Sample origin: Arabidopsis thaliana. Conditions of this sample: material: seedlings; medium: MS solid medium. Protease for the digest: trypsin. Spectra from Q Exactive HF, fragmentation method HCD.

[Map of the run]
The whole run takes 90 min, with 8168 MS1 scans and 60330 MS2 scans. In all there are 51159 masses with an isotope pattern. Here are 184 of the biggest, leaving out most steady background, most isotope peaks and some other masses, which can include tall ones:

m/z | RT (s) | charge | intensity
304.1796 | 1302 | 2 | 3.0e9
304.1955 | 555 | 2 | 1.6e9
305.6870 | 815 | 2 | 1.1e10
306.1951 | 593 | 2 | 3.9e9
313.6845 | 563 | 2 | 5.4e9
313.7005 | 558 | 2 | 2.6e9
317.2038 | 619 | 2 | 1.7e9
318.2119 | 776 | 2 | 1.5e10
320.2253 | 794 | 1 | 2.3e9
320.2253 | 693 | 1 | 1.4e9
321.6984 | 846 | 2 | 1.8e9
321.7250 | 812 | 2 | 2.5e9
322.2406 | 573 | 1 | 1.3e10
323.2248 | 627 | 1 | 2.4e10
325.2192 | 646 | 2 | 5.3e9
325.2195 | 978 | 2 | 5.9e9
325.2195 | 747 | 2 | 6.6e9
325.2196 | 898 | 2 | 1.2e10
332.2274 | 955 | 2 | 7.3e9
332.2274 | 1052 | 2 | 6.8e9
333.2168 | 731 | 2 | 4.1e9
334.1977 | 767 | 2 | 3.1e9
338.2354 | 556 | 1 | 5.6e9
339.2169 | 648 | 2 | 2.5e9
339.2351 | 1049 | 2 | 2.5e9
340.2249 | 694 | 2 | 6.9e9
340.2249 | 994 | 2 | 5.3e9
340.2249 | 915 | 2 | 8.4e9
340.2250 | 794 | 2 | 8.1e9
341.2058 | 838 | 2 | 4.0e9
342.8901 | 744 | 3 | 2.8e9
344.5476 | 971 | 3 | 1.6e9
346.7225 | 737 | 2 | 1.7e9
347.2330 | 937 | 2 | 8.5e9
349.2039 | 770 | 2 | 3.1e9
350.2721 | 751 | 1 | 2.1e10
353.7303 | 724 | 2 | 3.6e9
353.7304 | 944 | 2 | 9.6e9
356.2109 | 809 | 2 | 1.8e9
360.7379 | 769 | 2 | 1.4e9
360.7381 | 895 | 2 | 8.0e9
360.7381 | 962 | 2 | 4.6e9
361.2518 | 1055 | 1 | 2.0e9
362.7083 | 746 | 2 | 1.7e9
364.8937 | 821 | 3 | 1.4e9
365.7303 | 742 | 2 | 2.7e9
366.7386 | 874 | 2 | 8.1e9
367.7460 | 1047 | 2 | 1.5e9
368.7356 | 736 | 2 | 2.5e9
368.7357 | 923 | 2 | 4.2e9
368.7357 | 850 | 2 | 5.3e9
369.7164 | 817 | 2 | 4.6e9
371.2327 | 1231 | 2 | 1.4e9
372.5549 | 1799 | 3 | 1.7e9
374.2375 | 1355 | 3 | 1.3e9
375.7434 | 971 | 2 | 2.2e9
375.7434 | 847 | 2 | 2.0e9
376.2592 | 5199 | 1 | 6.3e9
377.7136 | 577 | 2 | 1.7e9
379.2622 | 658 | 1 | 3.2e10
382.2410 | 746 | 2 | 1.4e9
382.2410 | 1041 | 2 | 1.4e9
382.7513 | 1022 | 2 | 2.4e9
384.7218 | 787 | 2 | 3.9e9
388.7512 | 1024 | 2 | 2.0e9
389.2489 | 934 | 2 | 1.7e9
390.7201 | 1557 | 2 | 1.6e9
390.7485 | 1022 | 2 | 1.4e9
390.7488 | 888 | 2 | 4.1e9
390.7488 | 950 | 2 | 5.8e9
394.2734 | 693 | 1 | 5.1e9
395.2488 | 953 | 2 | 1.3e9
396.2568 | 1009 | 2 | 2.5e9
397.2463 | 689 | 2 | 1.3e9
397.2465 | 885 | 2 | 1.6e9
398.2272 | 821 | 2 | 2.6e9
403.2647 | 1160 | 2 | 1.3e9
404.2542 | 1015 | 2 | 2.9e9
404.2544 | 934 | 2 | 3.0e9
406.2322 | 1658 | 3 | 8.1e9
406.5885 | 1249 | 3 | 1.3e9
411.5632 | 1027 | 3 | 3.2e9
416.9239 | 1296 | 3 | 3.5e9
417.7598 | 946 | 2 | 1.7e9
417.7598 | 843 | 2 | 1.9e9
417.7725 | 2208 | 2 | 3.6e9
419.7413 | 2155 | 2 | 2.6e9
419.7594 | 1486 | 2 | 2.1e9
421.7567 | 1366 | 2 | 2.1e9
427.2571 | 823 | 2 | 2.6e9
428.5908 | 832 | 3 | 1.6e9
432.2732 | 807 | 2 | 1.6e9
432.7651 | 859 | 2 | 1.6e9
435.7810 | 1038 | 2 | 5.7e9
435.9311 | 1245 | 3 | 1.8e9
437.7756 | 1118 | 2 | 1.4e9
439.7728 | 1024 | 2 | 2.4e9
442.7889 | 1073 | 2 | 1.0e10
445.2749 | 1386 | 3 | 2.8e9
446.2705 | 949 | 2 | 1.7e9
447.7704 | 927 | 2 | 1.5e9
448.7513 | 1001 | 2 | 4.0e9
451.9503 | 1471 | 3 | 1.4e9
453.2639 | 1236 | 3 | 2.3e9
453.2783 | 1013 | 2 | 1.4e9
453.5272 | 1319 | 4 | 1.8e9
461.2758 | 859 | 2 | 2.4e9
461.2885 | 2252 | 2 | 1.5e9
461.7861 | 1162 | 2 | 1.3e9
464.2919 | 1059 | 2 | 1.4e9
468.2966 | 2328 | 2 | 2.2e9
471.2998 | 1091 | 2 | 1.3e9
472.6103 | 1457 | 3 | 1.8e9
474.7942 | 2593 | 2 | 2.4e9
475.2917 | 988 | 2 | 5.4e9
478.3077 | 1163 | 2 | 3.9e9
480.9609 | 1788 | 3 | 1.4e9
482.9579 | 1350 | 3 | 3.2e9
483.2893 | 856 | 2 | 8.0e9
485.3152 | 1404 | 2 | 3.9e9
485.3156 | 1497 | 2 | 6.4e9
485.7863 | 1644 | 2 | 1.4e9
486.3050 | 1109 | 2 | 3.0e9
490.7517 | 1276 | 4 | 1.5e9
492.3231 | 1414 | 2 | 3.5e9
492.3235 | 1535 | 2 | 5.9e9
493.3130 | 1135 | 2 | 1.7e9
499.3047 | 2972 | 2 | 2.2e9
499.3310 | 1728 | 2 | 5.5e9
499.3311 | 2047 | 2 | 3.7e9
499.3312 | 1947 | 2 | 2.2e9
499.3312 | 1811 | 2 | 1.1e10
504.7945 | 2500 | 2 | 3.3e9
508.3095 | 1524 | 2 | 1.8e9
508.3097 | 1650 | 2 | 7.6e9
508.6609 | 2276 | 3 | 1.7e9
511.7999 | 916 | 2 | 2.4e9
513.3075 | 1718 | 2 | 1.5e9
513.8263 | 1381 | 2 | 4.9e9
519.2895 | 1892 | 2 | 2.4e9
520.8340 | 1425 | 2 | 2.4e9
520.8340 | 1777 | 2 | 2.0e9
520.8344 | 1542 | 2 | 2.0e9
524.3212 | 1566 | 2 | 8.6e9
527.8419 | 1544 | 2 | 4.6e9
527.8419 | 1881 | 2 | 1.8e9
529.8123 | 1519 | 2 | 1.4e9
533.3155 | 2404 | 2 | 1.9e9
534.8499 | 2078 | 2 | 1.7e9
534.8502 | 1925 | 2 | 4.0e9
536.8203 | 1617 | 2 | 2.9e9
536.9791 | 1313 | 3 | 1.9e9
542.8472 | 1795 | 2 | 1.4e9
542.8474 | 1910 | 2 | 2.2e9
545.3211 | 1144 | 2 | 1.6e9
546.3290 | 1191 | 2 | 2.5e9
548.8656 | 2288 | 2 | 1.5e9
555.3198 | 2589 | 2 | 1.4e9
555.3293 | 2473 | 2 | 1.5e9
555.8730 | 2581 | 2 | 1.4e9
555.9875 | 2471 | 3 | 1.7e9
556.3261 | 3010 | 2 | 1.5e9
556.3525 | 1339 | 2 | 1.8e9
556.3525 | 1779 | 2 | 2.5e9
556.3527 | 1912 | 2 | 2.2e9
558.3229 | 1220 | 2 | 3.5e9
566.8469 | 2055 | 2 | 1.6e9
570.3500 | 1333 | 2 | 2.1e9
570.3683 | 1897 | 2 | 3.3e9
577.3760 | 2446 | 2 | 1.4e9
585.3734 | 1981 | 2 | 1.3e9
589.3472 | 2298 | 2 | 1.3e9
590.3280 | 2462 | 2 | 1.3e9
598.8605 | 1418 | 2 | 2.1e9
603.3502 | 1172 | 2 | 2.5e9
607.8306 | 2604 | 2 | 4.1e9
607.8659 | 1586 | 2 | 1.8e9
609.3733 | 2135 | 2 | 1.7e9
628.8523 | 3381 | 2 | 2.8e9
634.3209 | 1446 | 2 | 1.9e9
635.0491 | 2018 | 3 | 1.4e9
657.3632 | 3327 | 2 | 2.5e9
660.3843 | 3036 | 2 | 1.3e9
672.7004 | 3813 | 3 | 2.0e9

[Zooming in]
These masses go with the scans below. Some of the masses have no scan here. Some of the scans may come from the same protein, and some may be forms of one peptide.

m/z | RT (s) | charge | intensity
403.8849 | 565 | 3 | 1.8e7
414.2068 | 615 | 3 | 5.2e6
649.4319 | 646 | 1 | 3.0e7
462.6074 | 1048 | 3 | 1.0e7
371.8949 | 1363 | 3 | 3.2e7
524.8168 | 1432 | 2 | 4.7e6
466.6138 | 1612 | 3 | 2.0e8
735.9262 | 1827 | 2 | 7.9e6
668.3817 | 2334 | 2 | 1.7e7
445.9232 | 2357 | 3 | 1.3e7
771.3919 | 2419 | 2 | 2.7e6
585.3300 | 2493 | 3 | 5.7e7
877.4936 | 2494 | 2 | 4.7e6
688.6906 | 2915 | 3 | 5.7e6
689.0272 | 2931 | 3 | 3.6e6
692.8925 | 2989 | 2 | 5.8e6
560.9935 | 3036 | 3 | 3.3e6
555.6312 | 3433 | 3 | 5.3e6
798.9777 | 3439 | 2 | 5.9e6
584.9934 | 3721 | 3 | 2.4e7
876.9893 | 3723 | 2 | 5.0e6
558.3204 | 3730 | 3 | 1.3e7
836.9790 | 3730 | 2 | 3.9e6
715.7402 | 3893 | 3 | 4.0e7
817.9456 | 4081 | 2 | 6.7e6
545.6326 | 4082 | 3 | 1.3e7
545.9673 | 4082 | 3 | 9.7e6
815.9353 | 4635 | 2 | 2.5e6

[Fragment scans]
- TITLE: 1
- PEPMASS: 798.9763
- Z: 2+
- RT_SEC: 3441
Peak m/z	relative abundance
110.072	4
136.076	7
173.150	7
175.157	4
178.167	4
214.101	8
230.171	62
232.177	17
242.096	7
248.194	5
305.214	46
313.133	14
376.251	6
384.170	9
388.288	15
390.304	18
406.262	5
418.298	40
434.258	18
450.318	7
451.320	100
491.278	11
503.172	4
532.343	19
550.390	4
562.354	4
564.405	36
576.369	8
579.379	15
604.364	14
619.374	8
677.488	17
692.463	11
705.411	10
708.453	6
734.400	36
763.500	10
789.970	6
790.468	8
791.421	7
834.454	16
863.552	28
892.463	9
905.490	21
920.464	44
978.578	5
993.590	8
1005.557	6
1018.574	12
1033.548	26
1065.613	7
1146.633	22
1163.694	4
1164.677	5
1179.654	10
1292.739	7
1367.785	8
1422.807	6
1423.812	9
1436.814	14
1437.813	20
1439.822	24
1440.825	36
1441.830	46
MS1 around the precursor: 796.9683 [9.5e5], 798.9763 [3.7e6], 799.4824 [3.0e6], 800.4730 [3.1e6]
Sequence: [TMTpro]-LNSDGEILK[TMTpro] [99%]
Peak assignments: intact tag = 305.21 | a1 = 390.30 | b1 = 418.30 | y1 = 451.32 | b2 = 532.34 | y2 = 564.41 | b3 = 619.37 | y3 = 677.49 | b4 = 734.40 | precursor-H2O++ = 789.97 | precursor-NH3++ = 790.47 | b5 = 791.42 | y5 = 863.55 | b6 = 920.46 | y6 = 978.58 | a7 = 1005.56 | b7 = 1033.55 | y7 = 1065.61 | b8 = 1146.63 | y8 = 1179.65

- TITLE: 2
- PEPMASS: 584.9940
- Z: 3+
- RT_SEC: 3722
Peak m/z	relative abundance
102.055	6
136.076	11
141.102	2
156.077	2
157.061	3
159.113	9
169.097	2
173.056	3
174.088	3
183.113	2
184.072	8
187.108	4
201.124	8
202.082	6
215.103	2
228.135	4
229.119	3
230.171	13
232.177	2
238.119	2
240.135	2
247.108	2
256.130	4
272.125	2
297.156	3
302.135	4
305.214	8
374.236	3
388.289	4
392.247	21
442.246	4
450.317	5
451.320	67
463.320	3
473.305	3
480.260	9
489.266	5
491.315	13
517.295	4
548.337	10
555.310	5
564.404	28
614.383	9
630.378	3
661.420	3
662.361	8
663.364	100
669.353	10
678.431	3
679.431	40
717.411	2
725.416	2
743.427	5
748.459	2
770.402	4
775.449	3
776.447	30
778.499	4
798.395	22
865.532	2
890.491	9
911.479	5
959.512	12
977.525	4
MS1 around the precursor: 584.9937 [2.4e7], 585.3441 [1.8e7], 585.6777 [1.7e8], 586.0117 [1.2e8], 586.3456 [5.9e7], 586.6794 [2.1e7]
Sequence: [TMTpro]-SYNELVEYK[TMTpro] [99%]
Peak assignments: imm(E) = 102.06 | imm(Y) = 136.08 | intact tag = 305.21 | b1 = 392.25 | y1 = 451.32 | b2 = 555.31 | y2 = 614.38 | b3 = 669.35 | y3-H2O = 725.42 | y3 = 743.43 | a4 = 770.40 | b4 = 798.40 | b5 = 911.48
Likely co-fragmented peptide: [TMTpro]-SVGDLNSVDLK[TMTpro], 3+, precursor 585.68. Ions: b2 = 491.32 | b3 = 548.34 | y2 = 564.40 | b4 = 663.36 | y3 = 679.43 | b5 = 776.45 | y4 = 778.50 | y5 = 865.53 | b6 = 890.49 | b7 = 977.53

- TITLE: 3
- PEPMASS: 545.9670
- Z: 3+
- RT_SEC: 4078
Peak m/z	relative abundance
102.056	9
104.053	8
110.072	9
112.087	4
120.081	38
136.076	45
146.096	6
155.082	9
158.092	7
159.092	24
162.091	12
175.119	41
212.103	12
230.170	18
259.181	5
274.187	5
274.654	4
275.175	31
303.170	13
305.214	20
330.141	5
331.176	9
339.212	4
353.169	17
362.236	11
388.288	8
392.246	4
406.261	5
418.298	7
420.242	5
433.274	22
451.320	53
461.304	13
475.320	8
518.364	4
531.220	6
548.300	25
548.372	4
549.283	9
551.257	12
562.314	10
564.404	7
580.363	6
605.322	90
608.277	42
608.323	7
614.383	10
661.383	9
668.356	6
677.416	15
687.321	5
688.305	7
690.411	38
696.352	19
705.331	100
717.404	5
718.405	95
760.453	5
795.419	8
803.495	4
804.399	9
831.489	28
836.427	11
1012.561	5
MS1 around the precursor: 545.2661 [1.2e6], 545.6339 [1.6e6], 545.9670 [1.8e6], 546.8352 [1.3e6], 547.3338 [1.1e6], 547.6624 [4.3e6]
Sequence: [TMTpro]-GADGILVPGGFGDR at M+1 [99%]
Peak assignments: imm(R-NH3) = 112.09 | imm(F) = 120.08 | int PG = 155.08 | y1-NH3 = 158.09 | y1 = 175.12 | int PGG = 212.10 | intact tag = 305.21 | y3-NH3 = 330.14 | y7++ = 353.17 | b1 = 362.24 | b2 = 433.27 | int PGGFGD = 531.22 | b3 = 548.30 | y5 = 551.26 | b4 = 605.32 | y6 = 608.28 | y7-H2O = 687.32 | y7-NH3 = 688.31 | a5 = 690.41 | y7 = 705.33 | b5 = 718.41 | a6 = 803.50 | y8 = 804.40 | b6 = 831.49 | y10-H2O = 1012.56

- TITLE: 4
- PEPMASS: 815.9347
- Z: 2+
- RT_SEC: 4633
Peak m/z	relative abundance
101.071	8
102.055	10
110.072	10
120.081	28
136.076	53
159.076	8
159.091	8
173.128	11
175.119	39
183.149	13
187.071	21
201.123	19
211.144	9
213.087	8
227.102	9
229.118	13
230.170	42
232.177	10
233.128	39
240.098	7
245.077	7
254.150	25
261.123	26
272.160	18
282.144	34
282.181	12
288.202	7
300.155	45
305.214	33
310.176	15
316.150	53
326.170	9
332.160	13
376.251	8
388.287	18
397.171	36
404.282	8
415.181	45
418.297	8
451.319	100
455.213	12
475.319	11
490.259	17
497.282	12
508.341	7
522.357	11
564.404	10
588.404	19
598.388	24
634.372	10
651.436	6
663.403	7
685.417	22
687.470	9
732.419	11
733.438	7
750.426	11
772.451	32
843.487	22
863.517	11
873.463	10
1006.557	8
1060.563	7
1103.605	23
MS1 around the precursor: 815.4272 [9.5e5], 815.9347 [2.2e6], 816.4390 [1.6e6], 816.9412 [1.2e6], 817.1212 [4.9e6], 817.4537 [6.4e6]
Sequence: [Acetyl]-GSLDLPYASSFK[TMTpro] [99%]
Peak assignments: imm(F) = 120.08 | imm(Y) = 136.08 | a2 = 159.08 | int SL-CO = 173.13 | int LP-CO = 183.15 | b2 = 187.07 | int SL = 201.12 | int LP = 211.14 | int LD = 229.12 | int PY-CO = 233.13 | int PY = 261.12 | a3 = 272.16 | b3-H2O = 282.14 | b3 = 300.16 | intact tag = 305.21 | int SLD = 316.15 | int DLP = 326.17 | int PYA = 332.16 | b4-H2O = 397.17 | b4 = 415.18 | y1 = 451.32 | y2 = 598.39 | y3 = 685.42 | y4 = 772.45 | y5 = 843.49 | y6 = 1006.56 | y7 = 1103.61
Likely co-fragmented peptide: [TMTpro]-STGISLYYEMTDESLK[TMTpro], 3+, precursor 815.76. Ions: y2 = 564.40 | y3 = 651.44 | b4 = 663.40 | b5 = 750.43 | b6 = 863.52

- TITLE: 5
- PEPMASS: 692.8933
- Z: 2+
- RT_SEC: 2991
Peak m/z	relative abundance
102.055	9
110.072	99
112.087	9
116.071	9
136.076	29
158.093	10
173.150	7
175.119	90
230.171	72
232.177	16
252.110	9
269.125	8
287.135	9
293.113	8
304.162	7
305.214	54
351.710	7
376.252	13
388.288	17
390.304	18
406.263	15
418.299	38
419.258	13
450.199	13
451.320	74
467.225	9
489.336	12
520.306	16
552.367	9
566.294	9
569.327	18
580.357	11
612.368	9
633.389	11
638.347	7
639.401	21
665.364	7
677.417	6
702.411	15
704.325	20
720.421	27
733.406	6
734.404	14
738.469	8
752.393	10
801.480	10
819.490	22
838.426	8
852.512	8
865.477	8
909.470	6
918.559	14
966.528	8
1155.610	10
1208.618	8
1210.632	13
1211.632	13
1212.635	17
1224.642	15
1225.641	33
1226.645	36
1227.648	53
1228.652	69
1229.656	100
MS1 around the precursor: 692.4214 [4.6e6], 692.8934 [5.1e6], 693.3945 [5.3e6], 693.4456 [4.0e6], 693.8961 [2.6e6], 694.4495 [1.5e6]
Sequence: [TMTpro]-NTLSVVYER [99%]
Peak assignments: imm(E) = 102.06 | imm(R-NH3) = 112.09 | imm(Y) = 136.08 | y1-NH3 = 158.09 | y1 = 175.12 | y2-NH3 = 287.14 | y2 = 304.16 | intact tag = 305.21 | b1 = 419.26 | y3-NH3 = 450.20 | y3 = 467.23 | b2 = 520.31 | y4 = 566.29 | b3 = 633.39 | y5 = 665.36 | b4-H2O = 702.41 | b4 = 720.42 | y6 = 752.39 | b5-H2O = 801.48 | b5 = 819.49 | y7 = 865.48 | b6 = 918.56 | y8 = 966.53

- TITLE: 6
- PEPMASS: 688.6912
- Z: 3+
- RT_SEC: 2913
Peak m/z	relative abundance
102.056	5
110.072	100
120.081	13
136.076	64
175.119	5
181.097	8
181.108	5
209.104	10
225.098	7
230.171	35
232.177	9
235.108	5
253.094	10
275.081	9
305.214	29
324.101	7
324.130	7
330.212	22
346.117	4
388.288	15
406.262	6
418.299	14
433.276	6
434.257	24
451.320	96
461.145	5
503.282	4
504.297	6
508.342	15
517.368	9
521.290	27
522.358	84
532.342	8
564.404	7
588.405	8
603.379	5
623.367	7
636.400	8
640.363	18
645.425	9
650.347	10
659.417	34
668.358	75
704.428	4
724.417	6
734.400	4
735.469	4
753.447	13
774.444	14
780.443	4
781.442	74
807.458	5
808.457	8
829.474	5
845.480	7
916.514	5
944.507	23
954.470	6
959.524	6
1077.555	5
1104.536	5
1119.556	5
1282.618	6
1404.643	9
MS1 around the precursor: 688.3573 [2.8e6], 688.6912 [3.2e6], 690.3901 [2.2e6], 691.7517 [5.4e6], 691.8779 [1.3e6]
Sequence: [TMTpro]-ESFIYC[Carbamidomethyl]NADHAK[TMTpro] at M+1 [99%]
Peak assignments: imm(E) = 102.06 | imm(H) = 110.07 | imm(F) = 120.08 | imm(Y) = 136.08 | int HA-CO = 181.11 | int HA = 209.10 | int DH-CO = 225.10 | int SF = 235.11 | int DH = 253.09 | int C[Carbamidomethyl]N = 275.08 | intact tag = 305.21 | int YC[Carbamidomethyl] = 324.10 | int ADH = 324.13 | y3++ = 330.21 | int C[Carbamidomethyl]NA = 346.12 | a1 = 406.26 | b1 = 434.26 | y1 = 451.32 | int C[Carbamidomethyl]NAD = 461.15 | b2-H2O = 503.28 | b2 = 521.29 | y2 = 522.36 | a3 = 640.36 | b3-H2O = 650.35 | y3 = 659.42 | b3 = 668.36 | a4 = 753.45 | y4 = 774.44 | b4 = 781.44 | y5 = 845.48 | a5 = 916.51 | b5 = 944.51 | y6 = 959.52 | b6 = 1104.54 | y7 = 1119.56 | y8 = 1282.62 | b9 = 1404.64

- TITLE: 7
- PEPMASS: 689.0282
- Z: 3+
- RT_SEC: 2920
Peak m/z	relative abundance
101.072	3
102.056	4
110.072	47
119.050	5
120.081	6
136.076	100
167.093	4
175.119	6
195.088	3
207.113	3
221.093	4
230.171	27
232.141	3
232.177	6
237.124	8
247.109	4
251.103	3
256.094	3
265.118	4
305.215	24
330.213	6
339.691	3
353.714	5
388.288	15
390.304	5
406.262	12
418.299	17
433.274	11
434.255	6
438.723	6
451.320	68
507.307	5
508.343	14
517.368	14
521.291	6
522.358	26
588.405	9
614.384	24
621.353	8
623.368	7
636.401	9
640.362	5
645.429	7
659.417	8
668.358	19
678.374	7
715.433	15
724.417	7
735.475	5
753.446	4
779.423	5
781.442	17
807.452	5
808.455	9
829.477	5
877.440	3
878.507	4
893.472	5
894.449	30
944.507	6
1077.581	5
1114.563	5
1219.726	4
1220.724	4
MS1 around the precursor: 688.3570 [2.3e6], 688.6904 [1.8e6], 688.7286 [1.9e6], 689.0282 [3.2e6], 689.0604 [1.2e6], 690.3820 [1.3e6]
Sequence: [TMTpro]-ESFIYC[Carbamidomethyl]NADHAK[TMTpro] at M+2 [98%]
Peak assignments: imm(E) = 102.06 | imm(H) = 110.07 | imm(F) = 120.08 | imm(Y) = 136.08 | intact tag = 305.22 | y3++ = 330.21 | a1 = 406.26 | b1 = 434.26 | y1 = 451.32 | b2 = 521.29 | y2 = 522.36 | a3 = 640.36 | y3 = 659.42 | b3 = 668.36 | a4 = 753.45 | b4 = 781.44 | b5 = 944.51

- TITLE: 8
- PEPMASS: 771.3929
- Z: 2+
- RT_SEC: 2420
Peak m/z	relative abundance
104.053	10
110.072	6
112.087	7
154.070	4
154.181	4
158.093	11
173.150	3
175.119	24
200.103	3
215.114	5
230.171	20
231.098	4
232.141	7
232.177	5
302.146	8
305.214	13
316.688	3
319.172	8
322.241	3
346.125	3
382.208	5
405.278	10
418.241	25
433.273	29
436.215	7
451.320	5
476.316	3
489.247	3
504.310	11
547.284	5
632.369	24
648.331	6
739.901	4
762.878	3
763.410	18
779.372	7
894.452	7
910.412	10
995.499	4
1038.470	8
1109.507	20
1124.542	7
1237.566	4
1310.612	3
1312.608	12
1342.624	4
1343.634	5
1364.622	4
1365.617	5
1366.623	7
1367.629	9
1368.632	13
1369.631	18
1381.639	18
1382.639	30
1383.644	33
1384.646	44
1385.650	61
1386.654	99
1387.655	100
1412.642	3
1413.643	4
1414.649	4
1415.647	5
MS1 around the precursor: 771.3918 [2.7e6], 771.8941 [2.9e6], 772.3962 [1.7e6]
Sequence: [TMTpro]-QAQMMTEVSGR [99%]
Peak assignments: imm(M) = 104.05 | imm(R-NH3) = 112.09 | y1-NH3 = 158.09 | y1 = 175.12 | y2-NH3 = 215.11 | y2 = 232.14 | y3-NH3 = 302.15 | intact tag = 305.21 | y3 = 319.17 | a1 = 405.28 | y4 = 418.24 | b1 = 433.27 | a2 = 476.32 | b2 = 504.31 | y5 = 547.28 | b3 = 632.37 | y6 = 648.33 | precursor-NH3++ = 762.88 | b4 = 763.41 | y7 = 779.37 | b5 = 894.45 | y8 = 910.41 | b6 = 995.50 | y9 = 1038.47 | y10 = 1109.51 | b7 = 1124.54

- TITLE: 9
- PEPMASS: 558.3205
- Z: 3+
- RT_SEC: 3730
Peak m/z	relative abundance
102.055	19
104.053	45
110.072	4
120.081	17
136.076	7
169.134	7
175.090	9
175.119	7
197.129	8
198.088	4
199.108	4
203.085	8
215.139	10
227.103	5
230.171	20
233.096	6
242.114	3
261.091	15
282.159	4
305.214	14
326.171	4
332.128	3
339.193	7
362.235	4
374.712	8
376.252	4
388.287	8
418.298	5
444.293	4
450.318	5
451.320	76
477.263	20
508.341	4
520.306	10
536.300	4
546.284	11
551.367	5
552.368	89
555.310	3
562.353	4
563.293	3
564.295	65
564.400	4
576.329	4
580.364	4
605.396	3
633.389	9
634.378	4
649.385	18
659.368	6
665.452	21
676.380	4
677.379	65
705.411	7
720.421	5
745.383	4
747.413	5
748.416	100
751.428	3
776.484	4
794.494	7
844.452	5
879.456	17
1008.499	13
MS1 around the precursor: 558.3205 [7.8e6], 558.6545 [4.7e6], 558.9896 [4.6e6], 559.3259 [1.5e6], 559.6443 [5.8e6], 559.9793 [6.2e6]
Sequence: [TMTpro]-GDSIAMEITK[TMTpro] [99%]
Peak assignments: imm(E) = 102.06 | imm(M) = 104.05 | int AM-CO = 175.09 | int IT-H2O = 197.13 | int AM = 203.09 | int IT = 215.14 | int ME-CO = 233.10 | int ME = 261.09 | intact tag = 305.21 | int AME = 332.13 | b1 = 362.24 | y1 = 451.32 | b2 = 477.26 | a3 = 536.30 | b3-H2O = 546.28 | y2 = 552.37 | b3 = 564.30 | a4 = 649.39 | b4-H2O = 659.37 | y3 = 665.45 | b4 = 677.38 | a5 = 720.42 | b5 = 748.42 | y4-H2O = 776.48 | y4 = 794.49 | b6 = 879.46 | b7 = 1008.50

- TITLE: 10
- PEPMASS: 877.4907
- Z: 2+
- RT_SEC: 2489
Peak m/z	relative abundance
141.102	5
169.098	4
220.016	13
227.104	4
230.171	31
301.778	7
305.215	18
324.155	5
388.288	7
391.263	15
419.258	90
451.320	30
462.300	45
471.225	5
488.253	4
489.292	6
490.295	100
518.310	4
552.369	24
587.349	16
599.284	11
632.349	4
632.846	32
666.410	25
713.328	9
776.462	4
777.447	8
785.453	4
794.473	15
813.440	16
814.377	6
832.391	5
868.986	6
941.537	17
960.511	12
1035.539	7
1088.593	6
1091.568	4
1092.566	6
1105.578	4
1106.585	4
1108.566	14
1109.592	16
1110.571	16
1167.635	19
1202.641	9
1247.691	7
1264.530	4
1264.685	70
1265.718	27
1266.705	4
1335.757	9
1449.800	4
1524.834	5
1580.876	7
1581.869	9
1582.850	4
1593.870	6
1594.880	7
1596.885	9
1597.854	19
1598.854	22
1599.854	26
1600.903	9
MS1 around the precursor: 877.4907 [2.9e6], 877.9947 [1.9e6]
Sequence: [TMTpro]-NAPPEFQNTK[TMTpro] [99%]
Peak assignments: int AP-CO = 141.10 | int AP = 169.10 | int PE = 227.10 | intact tag = 305.22 | int PPE = 324.16 | a1 = 391.26 | b1 = 419.26 | y1 = 451.32 | a2 = 462.30 | int PPEF = 471.23 | b2 = 490.30 | y2 = 552.37 | b3 = 587.35 | int PPEFQ = 599.28 | y8++ = 632.85 | y3 = 666.41 | int PPEFQN = 713.33 | y4-H2O = 776.46 | y4-NH3 = 777.45 | a5 = 785.45 | y4 = 794.47 | b5 = 813.44 | y5 = 941.54 | b6 = 960.51 | y7 = 1167.64 | y8 = 1264.69

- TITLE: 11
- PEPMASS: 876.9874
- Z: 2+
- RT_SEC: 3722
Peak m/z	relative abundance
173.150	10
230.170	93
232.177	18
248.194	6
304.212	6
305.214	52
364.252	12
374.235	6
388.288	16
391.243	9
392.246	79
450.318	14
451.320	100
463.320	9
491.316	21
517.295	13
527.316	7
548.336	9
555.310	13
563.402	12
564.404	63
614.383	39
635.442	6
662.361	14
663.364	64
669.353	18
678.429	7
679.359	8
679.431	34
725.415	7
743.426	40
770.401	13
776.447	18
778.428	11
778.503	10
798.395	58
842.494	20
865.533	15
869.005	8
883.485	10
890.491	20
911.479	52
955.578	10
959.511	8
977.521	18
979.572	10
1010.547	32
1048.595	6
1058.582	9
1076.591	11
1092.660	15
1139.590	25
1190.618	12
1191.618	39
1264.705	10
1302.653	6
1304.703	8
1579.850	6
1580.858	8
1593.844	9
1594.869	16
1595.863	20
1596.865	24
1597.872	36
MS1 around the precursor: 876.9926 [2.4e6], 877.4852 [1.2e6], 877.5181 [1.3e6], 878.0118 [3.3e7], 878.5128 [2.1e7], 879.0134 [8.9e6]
Same neutral mass as scan 2, at another charge and at about the same time. The peaks in common include that scan's b1, b2, b3, b4, b5, y1, y2 and y3.
Sequence: [TMTpro]-SYNELVEYK[TMTpro] [99%]
Peak assignments: intact tag = 305.21 | a1 = 364.25 | b1 = 392.25 | y1 = 451.32 | a2 = 527.32 | b2 = 555.31 | y2 = 614.38 | b3 = 669.35 | y3-H2O = 725.42 | y3 = 743.43 | a4 = 770.40 | b4 = 798.40 | y4 = 842.49 | a5 = 883.49 | b5 = 911.48 | y5 = 955.58 | b6 = 1010.55 | b7 = 1139.59 | b8 = 1302.65

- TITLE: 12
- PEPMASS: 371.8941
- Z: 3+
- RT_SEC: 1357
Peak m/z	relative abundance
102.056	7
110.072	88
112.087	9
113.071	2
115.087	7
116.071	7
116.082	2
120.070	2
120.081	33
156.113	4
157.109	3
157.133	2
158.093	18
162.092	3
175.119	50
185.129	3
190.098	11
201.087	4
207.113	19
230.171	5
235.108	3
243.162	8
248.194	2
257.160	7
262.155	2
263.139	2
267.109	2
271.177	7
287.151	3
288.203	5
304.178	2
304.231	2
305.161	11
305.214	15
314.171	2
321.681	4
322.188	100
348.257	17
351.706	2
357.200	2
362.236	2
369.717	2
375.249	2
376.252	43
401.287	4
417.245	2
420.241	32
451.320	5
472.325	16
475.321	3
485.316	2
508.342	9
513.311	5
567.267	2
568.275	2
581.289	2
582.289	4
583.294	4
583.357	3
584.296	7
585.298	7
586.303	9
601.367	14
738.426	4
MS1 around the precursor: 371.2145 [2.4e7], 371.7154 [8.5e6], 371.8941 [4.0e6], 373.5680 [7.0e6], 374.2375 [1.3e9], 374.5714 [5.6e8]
Sequence: [TMTpro]-AHEAILR [99%]
Peak assignments: imm(E) = 102.06 | imm(H) = 110.07 | imm(R-NH3) = 112.09 | y1-H2O = 157.11 | int AI-CO = 157.13 | y1-NH3 = 158.09 | y1 = 175.12 | int AI = 185.13 | int EA = 201.09 | b2++ = 257.16 | int HE = 267.11 | y2-NH3 = 271.18 | y2 = 288.20 | intact tag = 305.21 | int EAI = 314.17 | b3++ = 321.68 | a1 = 348.26 | b4++ = 357.20 | y6++ = 369.72 | b1 = 376.25 | y3 = 401.29 | y4 = 472.33 | a2 = 485.32 | b2 = 513.31 | y5-H2O = 583.36 | y5 = 601.37 | y6 = 738.43

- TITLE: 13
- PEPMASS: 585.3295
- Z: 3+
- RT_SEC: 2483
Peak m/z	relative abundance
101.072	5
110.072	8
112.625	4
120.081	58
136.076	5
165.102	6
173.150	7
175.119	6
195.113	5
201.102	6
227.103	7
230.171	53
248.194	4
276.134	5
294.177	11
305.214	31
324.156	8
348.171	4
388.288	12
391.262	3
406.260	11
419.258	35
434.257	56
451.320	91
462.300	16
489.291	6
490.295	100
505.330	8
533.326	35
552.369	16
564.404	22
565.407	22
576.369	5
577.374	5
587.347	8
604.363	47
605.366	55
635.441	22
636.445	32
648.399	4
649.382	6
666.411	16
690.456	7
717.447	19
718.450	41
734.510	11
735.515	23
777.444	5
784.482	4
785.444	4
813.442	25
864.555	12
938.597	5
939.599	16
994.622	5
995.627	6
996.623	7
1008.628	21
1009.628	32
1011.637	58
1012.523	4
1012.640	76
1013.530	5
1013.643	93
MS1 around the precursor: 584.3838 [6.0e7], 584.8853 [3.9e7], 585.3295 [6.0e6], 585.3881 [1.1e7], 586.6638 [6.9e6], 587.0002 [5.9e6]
The same neutral mass as scan 10, at another charge and at about the same time. Recurring here: scan 10's b1, b2, b3, b5, y1, y2 and y3.
Sequence: [TMTpro]-NAPPEFQNTK[TMTpro] [99%]
Peak assignments: imm(Q) = 101.07 | imm(F) = 120.08 | intact tag = 305.21 | int PPE = 324.16 | a1 = 391.26 | b1 = 419.26 | y1 = 451.32 | a2 = 462.30 | b2 = 490.30 | y2 = 552.37 | b3 = 587.35 | y3-H2O = 648.40 | y3-NH3 = 649.38 | y3 = 666.41 | y4-NH3 = 777.44 | a5 = 785.44 | b5 = 813.44

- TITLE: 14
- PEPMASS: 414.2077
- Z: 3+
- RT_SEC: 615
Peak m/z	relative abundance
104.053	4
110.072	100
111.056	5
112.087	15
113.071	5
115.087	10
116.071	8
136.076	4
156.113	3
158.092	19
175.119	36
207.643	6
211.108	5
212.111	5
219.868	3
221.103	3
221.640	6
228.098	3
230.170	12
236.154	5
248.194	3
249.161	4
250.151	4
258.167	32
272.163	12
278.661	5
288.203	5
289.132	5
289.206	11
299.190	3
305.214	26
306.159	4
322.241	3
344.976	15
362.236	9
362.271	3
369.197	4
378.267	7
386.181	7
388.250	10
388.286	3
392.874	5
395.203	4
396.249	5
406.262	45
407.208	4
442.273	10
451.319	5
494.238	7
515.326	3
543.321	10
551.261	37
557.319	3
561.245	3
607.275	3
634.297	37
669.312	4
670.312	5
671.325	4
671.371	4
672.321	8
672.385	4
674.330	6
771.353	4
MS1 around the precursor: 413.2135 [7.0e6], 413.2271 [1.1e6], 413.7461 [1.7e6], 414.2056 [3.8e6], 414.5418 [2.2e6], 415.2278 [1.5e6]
Sequence: [TMTpro]-THM[Oxidation]GSTMR [99%]
Peak assignments: imm(M) = 104.05 | imm(H) = 110.07 | imm(R-NH3) = 112.09 | y1-NH3 = 158.09 | y1 = 175.12 | b2++ = 272.16 | y2-NH3 = 289.13 | intact tag = 305.21 | y2 = 306.16 | a1 = 378.27 | precursor-CH4SO+++ = 392.87 | b1 = 406.26 | y3 = 407.21 | y4 = 494.24 | a2 = 515.33 | b2 = 543.32 | y5 = 551.26 | y6-CH4SO = 634.30 | y7-CH4SO = 771.35

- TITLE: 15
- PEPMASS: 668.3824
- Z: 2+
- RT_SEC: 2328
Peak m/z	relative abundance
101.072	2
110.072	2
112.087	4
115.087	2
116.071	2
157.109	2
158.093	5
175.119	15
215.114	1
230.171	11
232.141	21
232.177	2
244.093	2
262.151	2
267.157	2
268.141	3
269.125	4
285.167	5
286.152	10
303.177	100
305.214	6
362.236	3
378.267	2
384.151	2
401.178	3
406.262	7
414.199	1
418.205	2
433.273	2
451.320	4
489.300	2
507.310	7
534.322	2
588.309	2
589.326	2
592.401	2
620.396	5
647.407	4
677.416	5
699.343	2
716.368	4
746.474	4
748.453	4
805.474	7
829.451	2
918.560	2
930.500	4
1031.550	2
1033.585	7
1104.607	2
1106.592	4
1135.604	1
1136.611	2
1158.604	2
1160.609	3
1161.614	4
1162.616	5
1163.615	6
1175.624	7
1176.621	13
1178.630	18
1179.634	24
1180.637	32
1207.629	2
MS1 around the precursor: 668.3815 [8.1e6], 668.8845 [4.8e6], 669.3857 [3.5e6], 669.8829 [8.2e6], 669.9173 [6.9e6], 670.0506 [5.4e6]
Sequence: [TMTpro]-TTIGAGLDQR [99%]
Peak assignments: imm(Q) = 101.07 | imm(R-NH3) = 112.09 | y1-H2O = 157.11 | y1-NH3 = 158.09 | y1 = 175.12 | int DQ = 244.09 | y2-H2O = 285.17 | y2-NH3 = 286.15 | y2 = 303.18 | intact tag = 305.21 | a1 = 378.27 | y3-NH3 = 401.18 | b1 = 406.26 | int GLDQ = 414.20 | y3 = 418.21 | b2-H2O = 489.30 | b2 = 507.31 | y5 = 588.31 | a3 = 592.40 | b3 = 620.40 | b4 = 677.42 | y7-NH3 = 699.34 | y7 = 716.37 | b5 = 748.45 | b6 = 805.47 | y8 = 829.45 | b7 = 918.56 | y9 = 930.50 | b8 = 1033.59

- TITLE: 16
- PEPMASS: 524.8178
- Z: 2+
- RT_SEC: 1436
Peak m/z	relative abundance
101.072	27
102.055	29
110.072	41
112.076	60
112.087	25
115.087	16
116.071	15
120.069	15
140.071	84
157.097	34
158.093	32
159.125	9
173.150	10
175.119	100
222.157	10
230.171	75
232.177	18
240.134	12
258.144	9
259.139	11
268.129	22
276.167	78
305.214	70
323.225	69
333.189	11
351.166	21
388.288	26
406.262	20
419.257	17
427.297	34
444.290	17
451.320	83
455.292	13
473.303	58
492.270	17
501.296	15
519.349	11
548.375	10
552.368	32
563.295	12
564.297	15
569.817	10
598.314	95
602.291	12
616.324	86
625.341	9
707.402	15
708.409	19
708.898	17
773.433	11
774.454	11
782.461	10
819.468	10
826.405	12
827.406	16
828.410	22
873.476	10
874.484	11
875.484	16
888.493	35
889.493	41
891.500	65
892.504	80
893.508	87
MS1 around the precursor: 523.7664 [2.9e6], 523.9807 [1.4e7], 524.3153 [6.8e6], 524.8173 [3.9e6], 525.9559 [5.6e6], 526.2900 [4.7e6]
Sequence: no peptide assigned

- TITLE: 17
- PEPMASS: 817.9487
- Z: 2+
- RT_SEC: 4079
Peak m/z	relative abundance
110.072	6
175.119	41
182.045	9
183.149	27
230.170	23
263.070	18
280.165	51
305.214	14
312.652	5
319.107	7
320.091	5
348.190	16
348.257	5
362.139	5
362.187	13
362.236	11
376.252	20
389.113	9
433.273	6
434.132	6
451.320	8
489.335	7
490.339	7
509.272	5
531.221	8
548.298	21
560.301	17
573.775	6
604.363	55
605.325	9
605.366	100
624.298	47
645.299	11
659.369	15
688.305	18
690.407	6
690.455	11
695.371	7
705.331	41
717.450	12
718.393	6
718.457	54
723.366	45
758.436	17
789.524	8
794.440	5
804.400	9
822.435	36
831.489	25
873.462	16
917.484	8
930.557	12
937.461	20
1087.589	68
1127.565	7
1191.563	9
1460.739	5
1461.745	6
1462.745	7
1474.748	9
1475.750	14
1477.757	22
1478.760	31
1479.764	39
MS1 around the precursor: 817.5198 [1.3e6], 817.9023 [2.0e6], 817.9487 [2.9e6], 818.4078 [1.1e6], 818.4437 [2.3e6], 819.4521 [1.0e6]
Sequence: [TMTpro]-GADGILVPGGFGDR [99%]
Peak assignments: y1 = 175.12 | intact tag = 305.21 | b1 = 362.24 | b2 = 433.27 | int PGGFGD = 531.22 | b3 = 548.30 | b4 = 605.33 | y7-NH3 = 688.31 | y7 = 705.33 | y8 = 804.40 | b6 = 831.49 | y9 = 917.48 | b7 = 930.56 | y11 = 1087.59

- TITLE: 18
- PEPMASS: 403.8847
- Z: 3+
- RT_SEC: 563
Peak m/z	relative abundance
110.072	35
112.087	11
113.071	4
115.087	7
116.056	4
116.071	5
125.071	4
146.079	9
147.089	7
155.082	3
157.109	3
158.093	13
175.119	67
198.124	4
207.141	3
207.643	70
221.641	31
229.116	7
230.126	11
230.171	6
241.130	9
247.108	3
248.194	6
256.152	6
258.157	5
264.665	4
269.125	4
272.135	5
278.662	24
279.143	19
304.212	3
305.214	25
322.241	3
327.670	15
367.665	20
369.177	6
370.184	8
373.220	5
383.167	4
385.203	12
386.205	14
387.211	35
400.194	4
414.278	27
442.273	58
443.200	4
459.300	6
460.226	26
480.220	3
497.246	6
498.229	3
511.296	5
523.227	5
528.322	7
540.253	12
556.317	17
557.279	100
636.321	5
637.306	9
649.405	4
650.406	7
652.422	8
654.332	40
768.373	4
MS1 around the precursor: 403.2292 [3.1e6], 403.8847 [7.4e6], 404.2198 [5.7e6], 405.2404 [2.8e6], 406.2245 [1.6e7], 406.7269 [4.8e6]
Sequence: [TMTpro]-HNPPGNNR [99%]
Peak assignments: imm(H) = 110.07 | imm(R-NH3) = 112.09 | int PG = 155.08 | y1-H2O = 157.11 | y1-NH3 = 158.09 | y1 = 175.12 | b1++ = 221.64 | int PGN = 269.13 | y2-NH3 = 272.14 | b2++ = 278.66 | y5++ = 279.14 | intact tag = 305.21 | y6++ = 327.67 | int PGNN = 383.17 | a1 = 414.28 | b1 = 442.27 | y4-NH3 = 443.20 | y4 = 460.23 | int PPGNN = 480.22 | a2 = 528.32 | y5-NH3 = 540.25 | b2 = 556.32 | y5 = 557.28 | y6-NH3 = 637.31 | y6 = 654.33 | y7 = 768.37

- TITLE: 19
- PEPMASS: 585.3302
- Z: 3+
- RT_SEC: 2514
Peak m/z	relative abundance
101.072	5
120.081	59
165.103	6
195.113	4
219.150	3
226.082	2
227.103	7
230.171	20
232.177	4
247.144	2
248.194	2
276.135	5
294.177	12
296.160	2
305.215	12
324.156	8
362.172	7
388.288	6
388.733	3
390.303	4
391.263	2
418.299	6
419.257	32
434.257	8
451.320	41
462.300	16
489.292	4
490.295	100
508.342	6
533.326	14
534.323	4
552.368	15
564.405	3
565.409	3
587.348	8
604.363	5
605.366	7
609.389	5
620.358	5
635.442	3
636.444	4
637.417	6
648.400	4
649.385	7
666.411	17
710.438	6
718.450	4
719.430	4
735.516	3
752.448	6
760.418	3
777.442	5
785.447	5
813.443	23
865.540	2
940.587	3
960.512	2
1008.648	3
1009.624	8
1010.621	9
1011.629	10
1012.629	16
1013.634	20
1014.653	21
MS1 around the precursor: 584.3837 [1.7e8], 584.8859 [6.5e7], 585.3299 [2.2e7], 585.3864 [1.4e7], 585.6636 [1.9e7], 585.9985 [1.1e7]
The same neutral mass as scan 10, at another charge and at about the same time. The peaks in common include scan 10's b1, b2, b3, b5, b6, y1, y2 and y3.
Sequence: [TMTpro]-NAPPEFQNTK[TMTpro] [99%]
Peak assignments: imm(Q) = 101.07 | imm(F) = 120.08 | int PP = 195.11 | int PE = 227.10 | int FQ = 276.14 | intact tag = 305.22 | int PPE = 324.16 | y4-H2O++ = 388.73 | a1 = 391.26 | b1 = 419.26 | y1 = 451.32 | a2 = 462.30 | b2 = 490.30 | y2 = 552.37 | b3 = 587.35 | y3-H2O = 648.40 | y3-NH3 = 649.39 | y3 = 666.41 | y4-NH3 = 777.44 | a5 = 785.45 | b5 = 813.44 | b6 = 960.51

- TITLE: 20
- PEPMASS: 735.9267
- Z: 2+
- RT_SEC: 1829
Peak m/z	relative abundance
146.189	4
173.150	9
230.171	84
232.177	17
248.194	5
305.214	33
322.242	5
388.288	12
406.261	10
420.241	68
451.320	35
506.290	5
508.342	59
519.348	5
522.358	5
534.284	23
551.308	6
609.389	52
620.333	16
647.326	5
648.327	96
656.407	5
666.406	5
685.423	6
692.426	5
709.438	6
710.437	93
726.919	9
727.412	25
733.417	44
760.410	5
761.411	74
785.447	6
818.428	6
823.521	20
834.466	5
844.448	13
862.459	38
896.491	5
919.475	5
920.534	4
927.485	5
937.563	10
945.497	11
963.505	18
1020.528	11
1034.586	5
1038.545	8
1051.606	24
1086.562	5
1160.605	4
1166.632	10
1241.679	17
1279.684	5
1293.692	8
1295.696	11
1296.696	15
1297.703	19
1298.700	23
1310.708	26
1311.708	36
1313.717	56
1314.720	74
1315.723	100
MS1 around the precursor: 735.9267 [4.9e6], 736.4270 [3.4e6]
Sequence: [TMTpro]-DNNITTGK[TMTpro] [99%]
Peak assignments: intact tag = 305.21 | b1 = 420.24 | y1 = 451.32 | a2 = 506.29 | y2 = 508.34 | b2 = 534.28 | y3 = 609.39 | a3 = 620.33 | b3 = 648.33 | y4-H2O = 692.43 | y4 = 710.44 | precursor-H2O++ = 726.92 | precursor-NH3++ = 727.41 | a4 = 733.42 | b4 = 761.41 | y5 = 823.52 | a5 = 834.47 | b5-H2O = 844.45 | b5 = 862.46 | y6-NH3 = 920.53 | y6 = 937.56 | b6-H2O = 945.50 | b6 = 963.51 | b7 = 1020.53 | y7-NH3 = 1034.59 | y7 = 1051.61

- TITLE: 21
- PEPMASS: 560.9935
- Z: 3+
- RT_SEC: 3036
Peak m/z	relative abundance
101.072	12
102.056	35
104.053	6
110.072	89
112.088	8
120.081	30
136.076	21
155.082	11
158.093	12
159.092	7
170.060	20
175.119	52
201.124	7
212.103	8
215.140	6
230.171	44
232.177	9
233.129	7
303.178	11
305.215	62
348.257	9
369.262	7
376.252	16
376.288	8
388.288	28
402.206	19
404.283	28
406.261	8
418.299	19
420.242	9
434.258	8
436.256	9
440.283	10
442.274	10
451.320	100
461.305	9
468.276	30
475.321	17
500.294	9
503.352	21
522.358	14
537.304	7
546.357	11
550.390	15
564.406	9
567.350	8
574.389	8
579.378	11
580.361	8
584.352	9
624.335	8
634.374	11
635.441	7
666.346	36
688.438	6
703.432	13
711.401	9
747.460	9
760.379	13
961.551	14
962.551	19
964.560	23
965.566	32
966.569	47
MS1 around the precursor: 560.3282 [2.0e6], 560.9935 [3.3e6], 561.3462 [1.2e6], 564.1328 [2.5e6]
Sequence: [TMTpro]-MTEHLEAIK[TMTpro] at M+1 [99%]
Peak assignments: imm(E) = 102.06 | imm(M) = 104.05 | imm(H) = 110.07 | intact tag = 305.22 | b4++ = 402.21 | b1 = 436.26 | y1 = 451.32 | b2 = 537.30 | y2 = 564.41 | y3 = 635.44 | b3 = 666.35 | y4-NH3 = 747.46

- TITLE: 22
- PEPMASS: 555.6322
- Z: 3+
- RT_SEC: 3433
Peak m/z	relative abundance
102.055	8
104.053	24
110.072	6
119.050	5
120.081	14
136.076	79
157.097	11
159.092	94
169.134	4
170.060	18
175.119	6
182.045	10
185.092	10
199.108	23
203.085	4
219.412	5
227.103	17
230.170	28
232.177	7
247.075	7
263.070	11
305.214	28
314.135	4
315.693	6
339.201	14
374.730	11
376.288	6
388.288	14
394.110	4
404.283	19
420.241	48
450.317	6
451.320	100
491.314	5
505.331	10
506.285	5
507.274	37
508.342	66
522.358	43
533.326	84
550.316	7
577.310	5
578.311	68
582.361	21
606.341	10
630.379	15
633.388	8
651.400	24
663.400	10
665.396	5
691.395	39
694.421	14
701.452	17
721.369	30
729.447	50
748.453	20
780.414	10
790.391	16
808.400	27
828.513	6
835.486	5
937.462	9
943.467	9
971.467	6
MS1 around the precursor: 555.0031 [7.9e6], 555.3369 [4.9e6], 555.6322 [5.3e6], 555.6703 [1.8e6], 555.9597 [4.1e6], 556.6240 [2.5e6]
Sequence: [TMTpro]-VSDDSYWGK[TMTpro] [99%]
Peak assignments: imm(Y) = 136.08 | imm(W) = 159.09 | intact tag = 305.21 | y3-NH3++ = 339.20 | a1 = 376.29 | b1 = 404.28 | y1 = 451.32 | b2 = 491.31 | y2 = 508.34 | b3 = 606.34 | y3 = 694.42 | b4 = 721.37 | b5-H2O = 790.39 | b5 = 808.40 | a6 = 943.47 | b6 = 971.47
Likely co-fragmented peptide: [TMTpro]-DLPVVSPEAK[TMTpro], 3+, precursor 555.00. Ions: y2 = 522.36 | b2 = 533.33 | b3 = 630.38 | y3 = 651.40 | b4 = 729.45 | y4 = 748.45 | b5 = 828.51 | y5 = 835.49

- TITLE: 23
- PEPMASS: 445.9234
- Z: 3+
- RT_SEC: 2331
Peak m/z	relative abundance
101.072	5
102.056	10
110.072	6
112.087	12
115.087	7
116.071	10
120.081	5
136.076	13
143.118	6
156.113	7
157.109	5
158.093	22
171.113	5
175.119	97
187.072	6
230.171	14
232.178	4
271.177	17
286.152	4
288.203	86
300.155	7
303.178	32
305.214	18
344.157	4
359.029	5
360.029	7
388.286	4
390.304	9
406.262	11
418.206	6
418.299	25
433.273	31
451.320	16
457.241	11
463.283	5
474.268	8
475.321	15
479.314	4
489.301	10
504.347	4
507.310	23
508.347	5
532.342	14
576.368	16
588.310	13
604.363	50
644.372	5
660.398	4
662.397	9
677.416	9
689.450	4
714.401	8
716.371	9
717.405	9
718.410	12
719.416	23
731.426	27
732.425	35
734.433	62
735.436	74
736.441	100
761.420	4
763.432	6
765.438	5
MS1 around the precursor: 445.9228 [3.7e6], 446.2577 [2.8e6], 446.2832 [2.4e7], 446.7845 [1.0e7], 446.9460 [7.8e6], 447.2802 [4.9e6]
The same neutral mass as scan 15, in a different charge state and at about the same time. The peaks in common include that scan's b1, b2, b4, y1, y2, y3, y5 and y7.
Sequence: [TMTpro]-TTIGAGLDQR [99%]
Peak assignments: imm(Q) = 101.07 | imm(R-NH3) = 112.09 | y1-H2O = 157.11 | y1-NH3 = 158.09 | y1 = 175.12 | y2-NH3 = 286.15 | y2 = 303.18 | intact tag = 305.21 | b1 = 406.26 | y3 = 418.21 | y9-NH3++ = 457.24 | a2 = 479.31 | b2-H2O = 489.30 | b2 = 507.31 | y5 = 588.31 | b4 = 677.42 | y7 = 716.37

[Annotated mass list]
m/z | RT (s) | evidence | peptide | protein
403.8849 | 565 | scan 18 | [TMTpro]-HNPPGNNR | At4g18030
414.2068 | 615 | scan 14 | [TMTpro]-THM[Oxidation]GSTMR | a variant or close relative of CTP synthase (A0A5S9XBQ0)
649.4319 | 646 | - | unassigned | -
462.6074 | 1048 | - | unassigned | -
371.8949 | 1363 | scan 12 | [TMTpro]-AHEAILR | CTP synthase (A0A5S9XBQ0)
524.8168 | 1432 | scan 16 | unassigned | -
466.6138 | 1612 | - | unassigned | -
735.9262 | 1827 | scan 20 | [TMTpro]-DNNITTGK[TMTpro] | CTP synthase (A0A5S9XBQ0)
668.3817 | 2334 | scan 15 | [TMTpro]-TTIGAGLDQR | VHA-a2
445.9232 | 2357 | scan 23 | [TMTpro]-TTIGAGLDQR | VHA-a2
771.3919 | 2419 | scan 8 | [TMTpro]-QAQMMTEVSGR | VHA-a2
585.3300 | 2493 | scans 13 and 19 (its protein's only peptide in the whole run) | [TMTpro]-NAPPEFQNTK[TMTpro] | PSBO1 (rests on one peptide)
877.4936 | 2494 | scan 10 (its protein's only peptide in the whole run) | [TMTpro]-NAPPEFQNTK[TMTpro] | PSBO1 (rests on one peptide)
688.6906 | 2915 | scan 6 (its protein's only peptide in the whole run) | [TMTpro]-ESFIYC[Carbamidomethyl]NADHAK[TMTpro] at M+1 | NUDT7 (rests on one peptide)
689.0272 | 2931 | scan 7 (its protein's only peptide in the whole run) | [TMTpro]-ESFIYC[Carbamidomethyl]NADHAK[TMTpro] at M+2 | NUDT7 (rests on one peptide)
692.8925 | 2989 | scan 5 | [TMTpro]-NTLSVVYER | At4g18030
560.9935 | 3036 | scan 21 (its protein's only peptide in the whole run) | [TMTpro]-MTEHLEAIK[TMTpro] at M+1 | LSG1-1 (rests on one peptide)
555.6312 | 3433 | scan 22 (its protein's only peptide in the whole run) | [TMTpro]-VSDDSYWGK[TMTpro] | TET3 (rests on one peptide)
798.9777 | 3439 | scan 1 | [TMTpro]-LNSDGEILK[TMTpro] | 2-oxoadipate dioxygenase/decarboxylase (A0A7G2DTF4)
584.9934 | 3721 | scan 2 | [TMTpro]-SYNELVEYK[TMTpro] | VHA-a2
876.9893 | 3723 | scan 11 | [TMTpro]-SYNELVEYK[TMTpro] | VHA-a2
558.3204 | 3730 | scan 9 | [TMTpro]-GDSIAMEITK[TMTpro] | At4g18030
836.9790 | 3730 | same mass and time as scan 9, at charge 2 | [TMTpro]-GDSIAMEITK[TMTpro] | At4g18030
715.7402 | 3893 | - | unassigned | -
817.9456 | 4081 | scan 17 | [TMTpro]-GADGILVPGGFGDR | CTP synthase (A0A5S9XBQ0)
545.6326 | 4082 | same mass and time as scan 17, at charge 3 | [TMTpro]-GADGILVPGGFGDR | CTP synthase (A0A5S9XBQ0)
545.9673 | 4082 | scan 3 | [TMTpro]-GADGILVPGGFGDR at M+1 | CTP synthase (A0A5S9XBQ0)
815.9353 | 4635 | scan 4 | [Acetyl]-GSLDLPYASSFK[TMTpro] | 2-oxoadipate dioxygenase/decarboxylase (A0A7G2DTF4)

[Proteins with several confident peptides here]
- Scans 1 and 4: 2 peptides of 2-oxoadipate dioxygenase/decarboxylase (AT9943_LOCUS2270, A0A7G2DTF4). These scans cover residues 2-13 and 534-542 of its 622 residues.
- Scans 2, 8, 11, 15 and 23: 3 peptides of V-type proton ATPase subunit a2 (VHA-a2, Q9SJT7). These scans cover residues 131-139, 278-288 and 294-303 of its 821 residues.
- Scans 3, 12, 14, 17 and 20: 4 peptides of CTP synthase (C24_LOCUS12424, A0A5S9XBQ0) or of its close relatives.
- Scans 5, 9 and 18: 3 peptides of Probable methyltransferase PMT14 (At4g18030, Q94EJ6). These scans cover residues 5-12, 43-52 and 494-502 of its 621 residues.